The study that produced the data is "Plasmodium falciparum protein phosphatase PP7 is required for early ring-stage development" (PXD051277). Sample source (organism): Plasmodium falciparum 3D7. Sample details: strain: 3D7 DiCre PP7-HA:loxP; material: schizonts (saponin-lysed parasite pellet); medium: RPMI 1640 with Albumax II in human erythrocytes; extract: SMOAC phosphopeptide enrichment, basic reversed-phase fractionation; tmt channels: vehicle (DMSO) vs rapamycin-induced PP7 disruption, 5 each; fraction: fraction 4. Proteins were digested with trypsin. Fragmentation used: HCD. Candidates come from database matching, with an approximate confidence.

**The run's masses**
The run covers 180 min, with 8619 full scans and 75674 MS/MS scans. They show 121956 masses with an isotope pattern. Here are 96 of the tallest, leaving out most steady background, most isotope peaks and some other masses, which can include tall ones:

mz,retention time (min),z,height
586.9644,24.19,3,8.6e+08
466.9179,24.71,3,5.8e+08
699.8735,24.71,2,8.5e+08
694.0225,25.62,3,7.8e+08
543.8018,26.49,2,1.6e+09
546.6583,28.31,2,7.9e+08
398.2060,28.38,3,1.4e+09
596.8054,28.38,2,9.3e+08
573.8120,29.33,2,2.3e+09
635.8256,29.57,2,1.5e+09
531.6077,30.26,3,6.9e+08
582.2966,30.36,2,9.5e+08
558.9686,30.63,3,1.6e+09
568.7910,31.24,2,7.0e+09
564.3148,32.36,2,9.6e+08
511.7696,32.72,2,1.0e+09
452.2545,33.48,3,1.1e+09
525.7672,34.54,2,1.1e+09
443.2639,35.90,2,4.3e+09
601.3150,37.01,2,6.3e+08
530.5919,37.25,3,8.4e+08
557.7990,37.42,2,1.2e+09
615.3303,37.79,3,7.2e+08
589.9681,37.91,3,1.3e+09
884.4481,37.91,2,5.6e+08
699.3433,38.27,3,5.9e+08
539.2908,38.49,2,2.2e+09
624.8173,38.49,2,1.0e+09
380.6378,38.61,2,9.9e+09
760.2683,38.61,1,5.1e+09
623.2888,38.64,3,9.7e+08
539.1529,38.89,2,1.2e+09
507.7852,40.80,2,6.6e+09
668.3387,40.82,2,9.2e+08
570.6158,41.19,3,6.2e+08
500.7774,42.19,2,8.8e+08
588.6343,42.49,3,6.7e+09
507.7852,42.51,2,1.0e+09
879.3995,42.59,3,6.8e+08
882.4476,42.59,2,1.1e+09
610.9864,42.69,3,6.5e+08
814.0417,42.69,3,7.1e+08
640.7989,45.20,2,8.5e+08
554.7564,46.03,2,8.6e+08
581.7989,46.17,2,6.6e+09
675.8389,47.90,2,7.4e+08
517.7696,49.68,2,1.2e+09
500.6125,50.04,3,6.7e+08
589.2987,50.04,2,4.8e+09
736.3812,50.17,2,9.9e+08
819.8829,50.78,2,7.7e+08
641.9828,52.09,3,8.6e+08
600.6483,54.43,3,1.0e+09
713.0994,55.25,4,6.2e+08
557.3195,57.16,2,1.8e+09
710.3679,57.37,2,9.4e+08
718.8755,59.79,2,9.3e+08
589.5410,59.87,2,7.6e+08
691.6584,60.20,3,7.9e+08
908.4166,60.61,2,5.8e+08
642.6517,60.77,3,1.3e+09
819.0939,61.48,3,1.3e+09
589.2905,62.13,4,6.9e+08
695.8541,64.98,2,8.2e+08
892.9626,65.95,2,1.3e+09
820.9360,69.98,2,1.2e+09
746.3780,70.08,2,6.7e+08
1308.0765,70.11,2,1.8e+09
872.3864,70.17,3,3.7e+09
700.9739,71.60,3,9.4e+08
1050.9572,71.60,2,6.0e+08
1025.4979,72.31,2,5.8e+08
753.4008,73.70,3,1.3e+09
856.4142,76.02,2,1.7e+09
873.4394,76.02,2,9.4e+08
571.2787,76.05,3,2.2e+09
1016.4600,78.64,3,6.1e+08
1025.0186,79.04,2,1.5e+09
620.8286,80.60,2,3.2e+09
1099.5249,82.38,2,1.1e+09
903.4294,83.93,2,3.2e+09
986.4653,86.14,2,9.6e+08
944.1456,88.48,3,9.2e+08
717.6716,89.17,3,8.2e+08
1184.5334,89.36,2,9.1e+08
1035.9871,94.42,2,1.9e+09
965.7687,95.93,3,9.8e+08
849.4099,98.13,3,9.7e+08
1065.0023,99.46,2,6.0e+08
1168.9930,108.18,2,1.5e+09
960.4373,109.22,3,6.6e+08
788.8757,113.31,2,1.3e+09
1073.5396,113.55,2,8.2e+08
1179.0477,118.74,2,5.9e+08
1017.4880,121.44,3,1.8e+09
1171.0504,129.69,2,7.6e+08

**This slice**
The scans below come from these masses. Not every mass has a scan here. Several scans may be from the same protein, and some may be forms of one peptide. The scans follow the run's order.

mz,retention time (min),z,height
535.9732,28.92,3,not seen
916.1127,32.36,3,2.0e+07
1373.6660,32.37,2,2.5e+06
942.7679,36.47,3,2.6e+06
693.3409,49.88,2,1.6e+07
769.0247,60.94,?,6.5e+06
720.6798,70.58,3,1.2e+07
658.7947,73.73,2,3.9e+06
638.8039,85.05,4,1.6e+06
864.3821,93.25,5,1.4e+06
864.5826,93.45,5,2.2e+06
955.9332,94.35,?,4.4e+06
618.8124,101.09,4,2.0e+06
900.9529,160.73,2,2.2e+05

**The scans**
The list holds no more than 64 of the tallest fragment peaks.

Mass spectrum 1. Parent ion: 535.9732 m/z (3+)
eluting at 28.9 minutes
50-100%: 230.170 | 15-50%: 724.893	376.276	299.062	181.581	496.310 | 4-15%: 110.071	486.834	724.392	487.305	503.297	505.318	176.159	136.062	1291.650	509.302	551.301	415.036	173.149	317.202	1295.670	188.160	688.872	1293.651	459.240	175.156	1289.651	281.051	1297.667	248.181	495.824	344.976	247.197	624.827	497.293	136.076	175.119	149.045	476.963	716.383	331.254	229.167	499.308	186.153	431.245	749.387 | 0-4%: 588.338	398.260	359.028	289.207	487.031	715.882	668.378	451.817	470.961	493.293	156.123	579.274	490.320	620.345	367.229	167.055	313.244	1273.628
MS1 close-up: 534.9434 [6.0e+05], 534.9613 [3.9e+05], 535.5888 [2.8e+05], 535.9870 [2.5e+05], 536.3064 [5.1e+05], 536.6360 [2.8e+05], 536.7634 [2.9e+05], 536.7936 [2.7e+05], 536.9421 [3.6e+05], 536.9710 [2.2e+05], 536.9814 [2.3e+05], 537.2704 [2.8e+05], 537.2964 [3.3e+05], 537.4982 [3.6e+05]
Sequence: unknown

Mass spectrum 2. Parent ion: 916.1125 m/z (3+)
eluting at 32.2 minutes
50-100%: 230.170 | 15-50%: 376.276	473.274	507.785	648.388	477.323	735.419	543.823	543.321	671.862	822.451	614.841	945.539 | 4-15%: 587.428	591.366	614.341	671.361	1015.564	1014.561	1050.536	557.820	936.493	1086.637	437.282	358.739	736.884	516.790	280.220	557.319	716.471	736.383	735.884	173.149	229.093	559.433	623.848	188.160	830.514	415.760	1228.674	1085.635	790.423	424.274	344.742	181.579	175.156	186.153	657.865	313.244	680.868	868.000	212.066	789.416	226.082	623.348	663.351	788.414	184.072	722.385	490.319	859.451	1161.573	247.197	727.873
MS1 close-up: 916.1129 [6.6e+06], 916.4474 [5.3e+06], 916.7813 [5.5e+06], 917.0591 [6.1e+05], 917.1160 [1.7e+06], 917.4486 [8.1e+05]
Sequence: (tmt)-K(tmt)ENDS(ph)VNNEQNNSSGNTK(tmt)
Assignment confidence: 0.99
Other contenders: n/a
Source protein: Uncharacterized protein (PF3D7_0521000, Q8I3Q2)
Assignments: 230.17: tag ion; 376.28: y1; 473.27: b4^2; 507.79: b5-H3PO4^2; 648.39: y4; 477.32: y2; 735.42: y5; 822.45: y6; 945.54: b4; 587.43: b1; 591.37: y3; 614.34: b7-H3PO4^2; 671.36: b8-H3PO4^2; 1015.56: b5-H3PO4 13C; 1014.56: b5-H3PO4; 1050.54: y8; 557.82: b6-H3PO4^2 13C; 936.49: y7; 358.74: b2^2; 736.88: b9-H3PO4^2 13C2; 557.32: b6-H3PO4^2; 716.47: b2; 736.38: b9-H3PO4^2 13C; 735.88: b9-H3PO4^2; 229.09: internal NN; 559.43: a1; 830.51: b3; 415.76: b3^2; 1161.57: y9-NH3

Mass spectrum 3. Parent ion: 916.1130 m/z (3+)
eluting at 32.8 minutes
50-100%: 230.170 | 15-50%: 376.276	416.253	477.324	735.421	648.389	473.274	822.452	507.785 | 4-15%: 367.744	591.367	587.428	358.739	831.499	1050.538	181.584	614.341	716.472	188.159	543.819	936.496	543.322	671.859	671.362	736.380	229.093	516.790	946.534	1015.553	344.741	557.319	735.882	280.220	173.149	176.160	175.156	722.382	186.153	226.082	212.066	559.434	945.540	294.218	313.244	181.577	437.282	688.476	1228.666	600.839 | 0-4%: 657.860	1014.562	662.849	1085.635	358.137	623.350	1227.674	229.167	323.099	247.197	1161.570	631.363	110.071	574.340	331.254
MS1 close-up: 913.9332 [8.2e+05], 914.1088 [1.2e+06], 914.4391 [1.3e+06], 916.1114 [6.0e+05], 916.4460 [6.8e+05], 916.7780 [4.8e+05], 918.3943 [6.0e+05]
The same precursor as scan 2. Recurring here: that scan's y1, y2, y3, y4, y5, y6, y7 and y8.
Sequence: (tmt)-K(tmt)ENDS(ph)VNNEQNNSSGNTK(tmt)
Assignment confidence: 0.99
Other contenders: n/a
Source protein: Uncharacterized protein (PF3D7_0521000, Q8I3Q2)
Assignments: 230.17: tag ion; 376.28: y1; 477.32: y2; 735.42: y5; 648.39: y4; 473.27: b4^2; 822.45: y6; 507.79: b5-H3PO4^2; 591.37: y3; 587.43: b1; 358.74: b2^2; 1050.54: y8; 614.34: b7-H3PO4^2; 716.47: b2; 936.50: y7; 671.86: b8-H3PO4^2 13C; 671.36: b8-H3PO4^2; 736.38: b9-H3PO4^2 13C; 229.09: internal NN; 557.32: b6-H3PO4^2; 735.88: b9-H3PO4^2; 559.43: a1; 945.54: b4; 294.22: b1^2; 688.48: a2; 1014.56: b5-H3PO4; 358.14: internal NNE; 1227.67: b7-H3PO4; 1161.57: y9-NH3; 631.36: y4-NH3; 574.34: y3-NH3

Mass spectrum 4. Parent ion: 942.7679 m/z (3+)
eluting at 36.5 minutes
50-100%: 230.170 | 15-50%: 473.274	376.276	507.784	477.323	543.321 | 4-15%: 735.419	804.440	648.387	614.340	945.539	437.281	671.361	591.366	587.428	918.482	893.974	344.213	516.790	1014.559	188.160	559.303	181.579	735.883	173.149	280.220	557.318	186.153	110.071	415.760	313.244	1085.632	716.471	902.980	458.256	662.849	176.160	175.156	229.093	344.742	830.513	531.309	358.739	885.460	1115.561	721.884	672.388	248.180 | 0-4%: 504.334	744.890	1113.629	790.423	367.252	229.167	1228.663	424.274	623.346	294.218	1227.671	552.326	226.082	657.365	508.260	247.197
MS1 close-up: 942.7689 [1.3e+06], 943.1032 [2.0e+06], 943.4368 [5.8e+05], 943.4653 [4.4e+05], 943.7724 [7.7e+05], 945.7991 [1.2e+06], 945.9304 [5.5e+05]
Relative to scan 3, this peptide measures about 79.96 Da heavier. The peaks in common include that scan's b2^2, b4, b4^2, y1, y2, y3, y4 and y5.
Sequence: (tmt)-K(tmt)ENDS(ph)VNNEQNNS(ph)SGNTK(tmt)
Assignment confidence: 0.95
Other contenders: (tmt)-K(tmt)ENDS(ph)VNNEQNNSS(ph)GNTK(tmt), probability 0.05
The doubt is over which residue is modified.
Source protein: Uncharacterized protein (PF3D7_0521000, Q8I3Q2)
Assignments for the first candidate: 230.17: tag ion; 473.27: b4^2; 376.28: y1; 507.78: b5-H3PO4^2; 477.32: y2; 735.42: y5; 804.44: y6-H3PO4; 648.39: y4; 614.34: b7-H3PO4^2; 945.54: b4; 671.36: b8-H3PO4^2; 591.37: y3; 587.43: b1; 918.48: y7-H3PO4; 1014.56: b5-H3PO4; 735.88: b9-H3PO4^2; 557.32: b6-H3PO4^2; 415.76: b3^2; 716.47: b2; 229.09: internal NN; 830.51: b3; 358.74: b2^2; 1113.63: b6-H3PO4; 294.22: b1^2; 1227.67: b7-H3PO4

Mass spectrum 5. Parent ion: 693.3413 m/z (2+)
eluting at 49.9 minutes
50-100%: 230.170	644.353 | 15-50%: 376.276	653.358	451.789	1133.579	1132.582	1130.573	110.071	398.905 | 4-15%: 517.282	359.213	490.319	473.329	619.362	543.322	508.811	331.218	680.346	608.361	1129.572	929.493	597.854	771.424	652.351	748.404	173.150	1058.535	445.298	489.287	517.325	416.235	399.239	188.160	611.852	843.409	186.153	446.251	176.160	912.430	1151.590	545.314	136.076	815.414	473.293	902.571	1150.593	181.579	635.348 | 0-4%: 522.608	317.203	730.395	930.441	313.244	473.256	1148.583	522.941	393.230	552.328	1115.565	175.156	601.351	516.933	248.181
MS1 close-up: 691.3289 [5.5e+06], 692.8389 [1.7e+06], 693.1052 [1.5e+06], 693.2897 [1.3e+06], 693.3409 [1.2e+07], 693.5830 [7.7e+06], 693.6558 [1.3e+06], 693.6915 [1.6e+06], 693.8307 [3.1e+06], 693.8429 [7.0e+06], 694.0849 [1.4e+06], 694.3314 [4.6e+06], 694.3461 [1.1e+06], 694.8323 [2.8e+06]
Sequence: (tmt)-EGTYYS(ph)K(tmt)
Assignment confidence: 0.99
Other contenders: n/a
Source protein: Phospholipase DDHD1, putative (PF3D7_0814400, Q8IAY0)
Assignments: 230.17: tag ion; 644.35: precursor-H3PO4^2; 376.28: y1; 517.28: b3; 359.21: b1; 331.22: a1; 680.35: b4; 608.36: y3-H3PO4; 929.49: y6-H3PO4; 771.42: y4-H3PO4; 652.35: a4; 445.30: y2-H3PO4; 489.29: a3; 416.24: b2; 843.41: b5; 912.43: b6-H3PO4; 136.08: immonium Y; 815.41: a5

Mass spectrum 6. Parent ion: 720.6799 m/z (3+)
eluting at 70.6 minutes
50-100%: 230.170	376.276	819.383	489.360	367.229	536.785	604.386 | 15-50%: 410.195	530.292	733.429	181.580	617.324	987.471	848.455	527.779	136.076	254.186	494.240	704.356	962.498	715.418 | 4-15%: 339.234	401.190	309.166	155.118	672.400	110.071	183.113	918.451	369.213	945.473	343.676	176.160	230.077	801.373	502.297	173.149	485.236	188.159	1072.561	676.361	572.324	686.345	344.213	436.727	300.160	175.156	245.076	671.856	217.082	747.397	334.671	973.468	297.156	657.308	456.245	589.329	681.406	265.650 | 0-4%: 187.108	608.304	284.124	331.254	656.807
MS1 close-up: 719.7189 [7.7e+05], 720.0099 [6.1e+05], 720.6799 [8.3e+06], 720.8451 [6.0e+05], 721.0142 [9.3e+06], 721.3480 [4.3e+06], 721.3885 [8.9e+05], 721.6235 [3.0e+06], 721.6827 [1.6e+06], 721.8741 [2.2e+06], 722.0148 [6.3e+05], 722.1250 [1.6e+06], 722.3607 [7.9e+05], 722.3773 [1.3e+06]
Sequence: (tmt)-HYSSDVS(ph)LNDEDLK(tmt)
Assignment confidence: 0.99
Other contenders: n/a
Source protein: Uncharacterized protein (PF3D7_0521000, Q8I3Q2)
Assignments: 230.17: tag ion; 376.28: y1; 819.38: b5; 489.36: y2; 367.23: b1; 604.39: y3; 410.20: b5^2; 530.29: b2; 733.43: y4; 617.32: b3; 987.47: b7-H3PO4; 848.46: y5; 136.08: immonium Y; 494.24: b7-H3PO4^2; 704.36: b4; 962.50: y6; 715.42: y4-H2O; 339.23: a1; 401.19: b5-H2O^2; 309.17: b3^2; 110.07: immonium H; 918.45: b6; 945.47: y6-NH3; 343.68: b4-H2O^2; 230.08: internal ND; 801.37: b5-H2O; 502.30: a2; 676.36: a4; 686.35: b4-H2O; 300.16: b3-H2O^2; 245.08: internal DE; 217.08: internal DE-CO; 589.33: a3; 265.65: b2^2

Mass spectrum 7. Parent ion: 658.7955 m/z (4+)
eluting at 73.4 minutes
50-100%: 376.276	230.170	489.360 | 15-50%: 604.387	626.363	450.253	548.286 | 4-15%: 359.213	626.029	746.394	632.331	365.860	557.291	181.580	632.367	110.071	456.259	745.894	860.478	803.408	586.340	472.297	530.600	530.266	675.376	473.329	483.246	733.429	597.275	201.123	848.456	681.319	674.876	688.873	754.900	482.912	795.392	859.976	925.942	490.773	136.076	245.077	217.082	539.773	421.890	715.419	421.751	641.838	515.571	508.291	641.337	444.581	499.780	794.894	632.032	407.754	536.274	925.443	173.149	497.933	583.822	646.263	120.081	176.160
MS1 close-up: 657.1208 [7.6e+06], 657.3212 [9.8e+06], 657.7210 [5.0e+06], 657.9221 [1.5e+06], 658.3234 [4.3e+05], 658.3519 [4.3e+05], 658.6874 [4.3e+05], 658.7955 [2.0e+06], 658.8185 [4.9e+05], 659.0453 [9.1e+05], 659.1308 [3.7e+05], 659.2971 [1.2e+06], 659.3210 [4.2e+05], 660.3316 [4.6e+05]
Against scan 6, the neutral mass is about 472.14 Da heavier. Shared peaks include that scan's y1, y2, y3, y4 and y5. Moved by the same mass, divided by the ion's charge: scan 6's b5^2 to 646.26 (b7^2 here).
Sequence: (tmt)-RRHYS(ph)S(ph)DVS(ph)LNDEDLK(tmt)
Assignment confidence: 0.90
Other contenders: n/a
Source protein: Uncharacterized protein (PF3D7_0521000, Q8I3Q2)
Assignments: 376.28: y1; 230.17: tag ion; 489.36: y2; 604.39: y3; 110.07: immonium H; 456.26: b5-H3PO4^2; 733.43: y4; 597.28: b7-H3PO4^2; 848.46: y5; 136.08: immonium Y; 715.42: y4-H2O; 421.75: b4^2; 646.26: b7^2

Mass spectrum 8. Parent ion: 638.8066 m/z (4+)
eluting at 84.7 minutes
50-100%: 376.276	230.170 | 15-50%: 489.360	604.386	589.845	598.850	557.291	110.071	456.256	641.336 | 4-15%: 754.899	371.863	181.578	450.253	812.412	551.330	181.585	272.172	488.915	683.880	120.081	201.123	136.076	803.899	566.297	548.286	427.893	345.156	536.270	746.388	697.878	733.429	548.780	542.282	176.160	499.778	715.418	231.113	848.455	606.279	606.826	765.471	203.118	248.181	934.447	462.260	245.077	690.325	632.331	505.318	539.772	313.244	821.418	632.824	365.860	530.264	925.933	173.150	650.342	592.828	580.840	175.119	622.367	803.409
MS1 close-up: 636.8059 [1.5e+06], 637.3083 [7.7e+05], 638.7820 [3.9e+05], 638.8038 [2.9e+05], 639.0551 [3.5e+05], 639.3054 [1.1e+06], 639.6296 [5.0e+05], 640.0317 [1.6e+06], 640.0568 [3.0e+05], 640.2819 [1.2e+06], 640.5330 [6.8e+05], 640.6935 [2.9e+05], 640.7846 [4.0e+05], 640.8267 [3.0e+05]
Against scan 7, the neutral mass is about 79.96 Da lighter. The peaks in common include that scan's y1, y2, y3, y4 and y5. Moved by the same mass, divided by the ion's charge: that scan's b7^2 to 606.28.
Sequence: (tmt)-RRHYS(ph)SDVS(ph)LNDEDLK(tmt)
Assignment confidence: 0.90
Other contenders: (tmt)-RRHYSS(ph)DVS(ph)LNDEDLK(tmt), probability 0.10
The doubt is over which residue is modified.
Source protein: Uncharacterized protein (PF3D7_0521000, Q8I3Q2)
Assignments for the first candidate: 376.28: y1; 230.17: tag ion; 489.36: y2; 604.39: y3; 557.29: b7-H3PO4^2; 110.07: immonium H; 456.26: b5-H3PO4^2; 136.08: immonium Y; 733.43: y4; 499.78: b6-H3PO4^2; 715.42: y4-H2O; 848.46: y5; 606.28: b7^2; 606.83: b8-H3PO4^2; 245.08: internal DE; 690.33: b9-H3PO4^2

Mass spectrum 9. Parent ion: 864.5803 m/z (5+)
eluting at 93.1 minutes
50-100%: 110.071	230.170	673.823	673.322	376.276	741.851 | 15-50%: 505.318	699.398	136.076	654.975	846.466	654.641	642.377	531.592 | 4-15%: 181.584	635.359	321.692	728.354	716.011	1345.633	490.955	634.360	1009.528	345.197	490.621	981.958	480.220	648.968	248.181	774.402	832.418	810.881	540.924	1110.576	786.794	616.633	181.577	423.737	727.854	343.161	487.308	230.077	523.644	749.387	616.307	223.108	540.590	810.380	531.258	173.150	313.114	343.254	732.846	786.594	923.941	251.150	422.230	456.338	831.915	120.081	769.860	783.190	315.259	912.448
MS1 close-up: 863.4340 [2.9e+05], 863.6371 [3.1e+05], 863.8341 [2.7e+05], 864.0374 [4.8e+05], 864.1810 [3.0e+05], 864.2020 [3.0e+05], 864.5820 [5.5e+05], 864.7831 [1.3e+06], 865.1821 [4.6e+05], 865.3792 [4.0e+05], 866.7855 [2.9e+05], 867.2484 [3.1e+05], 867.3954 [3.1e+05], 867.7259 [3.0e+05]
Sequence: (tmt)-DNIRDNIC(cam)DHHLNDIS(ph)YNDEDSQDTYFGHEK(tmt) as its M+1 isotope
Assignment confidence: 0.30
Other contenders: (tmt)-DNIRDNIC(cam)DHHLNDISYNDEDS(ph)QDTYFGHEK(tmt) as its M+1 isotope, probability 0.20; (tmt)-DNIRDNIC(cam)DHHLNDIS(ph)YN(deam)DEDSQDTYFGHEK(tmt), probability 0.15; (tmt)-DNIRDNIC(cam)DHHLN(deam)DIS(ph)YNDEDSQDTYFGHEK(tmt), probability 0.10; anything else, probability 0.25
Source protein: Phospholipase DDHD1, putative (PF3D7_0814400, Q8IAY0), if the peptide is right
Assignments for the first candidate: 110.07: immonium H; 230.17: tag ion; 673.82: b9^2 13C; 673.32: b9^2; 376.28: y1; 741.85: b10^2; 505.32: y2; 699.40: y4; 136.08: immonium Y; 654.98: b14^3 13C; 846.47: y5; 654.64: b14^3; 642.38: y3; 321.69: y3^2; 1345.63: b9; 1009.53: y6; 345.20: b1; 480.22: internal HLND; 810.88: b11^2 13C; 540.92: b11^3 13C; 1110.58: y7; 423.74: y5^2; 343.16: internal DNI; 487.31: y2-H2O; 230.08: internal DN; 540.59: b11^3; 810.38: b11^2; 732.85: b10-H2O^2; 923.94: b13^2; 251.15: internal HL; 422.23: b5^2; 120.08: immonium F

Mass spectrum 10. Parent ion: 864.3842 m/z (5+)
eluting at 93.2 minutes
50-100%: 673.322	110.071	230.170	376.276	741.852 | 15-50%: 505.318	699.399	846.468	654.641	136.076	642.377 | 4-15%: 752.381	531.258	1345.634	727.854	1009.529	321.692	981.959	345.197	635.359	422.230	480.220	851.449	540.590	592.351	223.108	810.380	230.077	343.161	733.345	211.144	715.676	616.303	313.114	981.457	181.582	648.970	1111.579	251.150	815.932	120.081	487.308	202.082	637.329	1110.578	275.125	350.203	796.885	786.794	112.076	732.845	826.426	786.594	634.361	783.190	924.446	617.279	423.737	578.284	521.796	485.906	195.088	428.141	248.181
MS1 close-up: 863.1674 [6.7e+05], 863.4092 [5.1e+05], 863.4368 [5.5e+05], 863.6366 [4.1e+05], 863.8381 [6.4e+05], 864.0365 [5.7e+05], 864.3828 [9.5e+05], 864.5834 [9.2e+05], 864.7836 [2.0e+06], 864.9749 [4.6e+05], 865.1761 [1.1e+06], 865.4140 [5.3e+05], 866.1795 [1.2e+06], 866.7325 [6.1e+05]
Sequence: (tmt)-DNIRDNIC(cam)DHHLNDIS(ph)YNDEDSQDTYFGHEK(tmt)
Assignment confidence: 0.55
Other contenders: (tmt)-DNIRDNIC(cam)DHHLNDISYNDEDS(ph)QDTYFGHEK(tmt), probability 0.35; (tmt)-DNIRDNIC(cam)DHHLNDISY(ph)NDEDSQDTYFGHEK(tmt), probability 0.05
The doubt is over which residue is modified.
Source protein: Phospholipase DDHD1, putative (PF3D7_0814400, Q8IAY0)
Assignments for the first candidate: 673.32: b9^2; 110.07: immonium H; 230.17: tag ion; 376.28: y1; 741.85: b10^2; 505.32: y2; 699.40: y4; 846.47: y5; 654.64: b14^3; 136.08: immonium Y; 642.38: y3; 1345.63: b9; 1009.53: y6; 321.69: y3^2; 981.96: b14^2 13C; 345.20: b1; 422.23: b5^2; 480.22: internal HLND; 540.59: b11^3; 810.38: b11^2; 230.08: internal DN; 343.16: internal DNI; 733.35: b10-NH3^2; 616.30: b13^3; 981.46: b14^2; 1111.58: y7 13C; 251.15: internal HL; 120.08: immonium F; 487.31: y2-H2O; 202.08: internal DN-CO; 1110.58: y7; 275.13: internal HH; 350.20: y4^2; 732.85: b10-H2O^2; 826.43: b5-NH3; 423.74: y5^2; 578.28: b12^3; 195.09: internal GH

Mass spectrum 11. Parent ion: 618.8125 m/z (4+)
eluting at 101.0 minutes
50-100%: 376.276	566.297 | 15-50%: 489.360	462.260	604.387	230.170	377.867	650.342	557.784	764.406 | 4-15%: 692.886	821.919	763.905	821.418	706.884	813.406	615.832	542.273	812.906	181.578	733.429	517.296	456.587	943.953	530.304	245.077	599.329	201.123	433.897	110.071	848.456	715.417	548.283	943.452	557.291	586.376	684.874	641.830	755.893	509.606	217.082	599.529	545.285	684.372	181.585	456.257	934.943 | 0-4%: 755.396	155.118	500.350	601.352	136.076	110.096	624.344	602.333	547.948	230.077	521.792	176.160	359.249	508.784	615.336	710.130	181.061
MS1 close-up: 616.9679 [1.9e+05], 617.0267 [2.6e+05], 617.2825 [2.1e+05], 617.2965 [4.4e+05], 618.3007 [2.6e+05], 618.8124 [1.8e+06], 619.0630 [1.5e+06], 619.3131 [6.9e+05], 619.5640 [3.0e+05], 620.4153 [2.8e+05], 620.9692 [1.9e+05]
Compared with scan 8, this peptide measures about 79.98 Da lighter. Recurring here: scan 8's y1, y2, y3, y4 and y5. Shifted by that mass, divided by the ion's charge: that scan's b7^2 to 566.30.
Sequence: (tmt)-RRHYSSDVS(ph)LNDEDLK(tmt)
Assignment confidence: 0.98
Other contenders: n/a
Source protein: Uncharacterized protein (PF3D7_0521000, Q8I3Q2)
Assignments: 376.28: y1; 566.30: b7^2; 489.36: y2; 604.39: y3; 230.17: tag ion; 377.87: b7^3; 650.34: b9-H3PO4^2; 557.78: b7-NH3^2; 764.41: b11-H3PO4^2 13C; 821.92: b12-H3PO4^2 13C; 763.91: b11-H3PO4^2; 821.42: b12-H3PO4^2; 706.88: b10-H3PO4^2; 615.83: b8^2; 733.43: y4; 943.95: b14-H3PO4^2 13C; 245.08: internal DE; 110.07: immonium H; 848.46: y5; 715.42: y4-H2O; 943.45: b14-H3PO4^2; 557.29: b7-H2O^2; 586.38: y3-H2O; 217.08: internal DE-CO; 456.26: b5-H2O^2; 136.08: immonium Y; 230.08: internal ND; 359.25: y1-NH3; 508.78: b6^2

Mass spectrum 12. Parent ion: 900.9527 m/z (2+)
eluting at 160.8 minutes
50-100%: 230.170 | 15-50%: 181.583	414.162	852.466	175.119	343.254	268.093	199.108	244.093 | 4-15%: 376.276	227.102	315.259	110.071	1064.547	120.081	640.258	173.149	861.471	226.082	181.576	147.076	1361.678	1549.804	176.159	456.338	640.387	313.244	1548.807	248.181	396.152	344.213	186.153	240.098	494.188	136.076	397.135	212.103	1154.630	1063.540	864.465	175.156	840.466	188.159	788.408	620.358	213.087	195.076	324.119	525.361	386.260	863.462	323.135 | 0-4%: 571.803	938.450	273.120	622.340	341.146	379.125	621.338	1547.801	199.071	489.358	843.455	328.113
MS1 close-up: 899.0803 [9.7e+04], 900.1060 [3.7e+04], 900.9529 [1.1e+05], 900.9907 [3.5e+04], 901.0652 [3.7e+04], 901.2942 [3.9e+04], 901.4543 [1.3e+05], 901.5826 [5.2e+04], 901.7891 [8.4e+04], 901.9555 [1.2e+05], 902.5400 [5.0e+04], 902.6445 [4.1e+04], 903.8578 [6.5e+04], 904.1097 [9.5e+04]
Sequence: (tmt)-LIS(ph)DAELEAIFDR
Assignment confidence: 0.99
Other contenders: n/a
Source protein: L-lactate dehydrogenase (PF3D7_1324900, Q76NM3)
Assignments: 230.17: tag ion; 175.12: y1; 343.25: b1; 315.26: a1; 120.08: immonium F; 456.34: b2; 640.39: b4-H3PO4; 1063.54: y9; 840.47: b6-H3PO4; 525.36: b3-H3PO4; 863.46: y7; 938.45: b6; 273.12: y2-NH3; 621.34: y5

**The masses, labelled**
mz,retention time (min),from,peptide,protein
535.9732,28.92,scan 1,not assigned,-
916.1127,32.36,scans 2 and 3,(tmt)-K(tmt)ENDS(ph)VNNEQNNSSGNTK(tmt),Uncharacterized protein (Q8I3Q2)
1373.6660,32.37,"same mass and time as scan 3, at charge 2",(tmt)-K(tmt)ENDS(ph)VNNEQNNSSGNTK(tmt),Uncharacterized protein (Q8I3Q2)
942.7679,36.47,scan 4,(tmt)-K(tmt)ENDS(ph)VNNEQNNS(ph)SGNTK(tmt) (site uncertain),Uncharacterized protein (Q8I3Q2)
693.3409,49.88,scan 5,(tmt)-EGTYYS(ph)K(tmt),"Phospholipase DDHD1, putative (Q8IAY0)"
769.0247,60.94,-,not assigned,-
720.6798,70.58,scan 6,(tmt)-HYSSDVS(ph)LNDEDLK(tmt),Uncharacterized protein (Q8I3Q2)
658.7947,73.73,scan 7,(tmt)-RRHYS(ph)S(ph)DVS(ph)LNDEDLK(tmt),Uncharacterized protein (Q8I3Q2)
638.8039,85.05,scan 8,(tmt)-RRHYS(ph)SDVS(ph)LNDEDLK(tmt) (site uncertain),Uncharacterized protein (Q8I3Q2)
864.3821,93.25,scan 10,(tmt)-DNIRDNIC(cam)DHHLNDIS(ph)YNDEDSQDTYFGHEK(tmt) (site uncertain),"Phospholipase DDHD1, putative (Q8IAY0)"
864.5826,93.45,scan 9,(tmt)-DNIRDNIC(cam)DHHLNDIS(ph)YNDEDSQDTYFGHEK(tmt) as its M+1 isotope (only a guess),"Phospholipase DDHD1, putative (Q8IAY0), if the peptide is right"
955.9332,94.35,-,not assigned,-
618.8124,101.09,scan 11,(tmt)-RRHYSSDVS(ph)LNDEDLK(tmt),Uncharacterized protein (Q8I3Q2)
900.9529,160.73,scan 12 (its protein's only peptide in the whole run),(tmt)-LIS(ph)DAELEAIFDR,L-lactate dehydrogenase (Q76NM3) (rests on one peptide)

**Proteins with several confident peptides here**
- Scans 2, 3, 4, 6, 7, 8 and 11: 3 peptides of Uncharacterized protein (PF3D7_0521000, Q8I3Q2). These scans cover residues 362-377 and 444-461 of its 518 residues.
- Scans 5 and 10: 2 peptides of Phospholipase DDHD1, putative (PF3D7_0814400, Q8IAY0). These scans cover residues 447-477 and 491-497 of its 679 residues. Scan 9 may belong here too.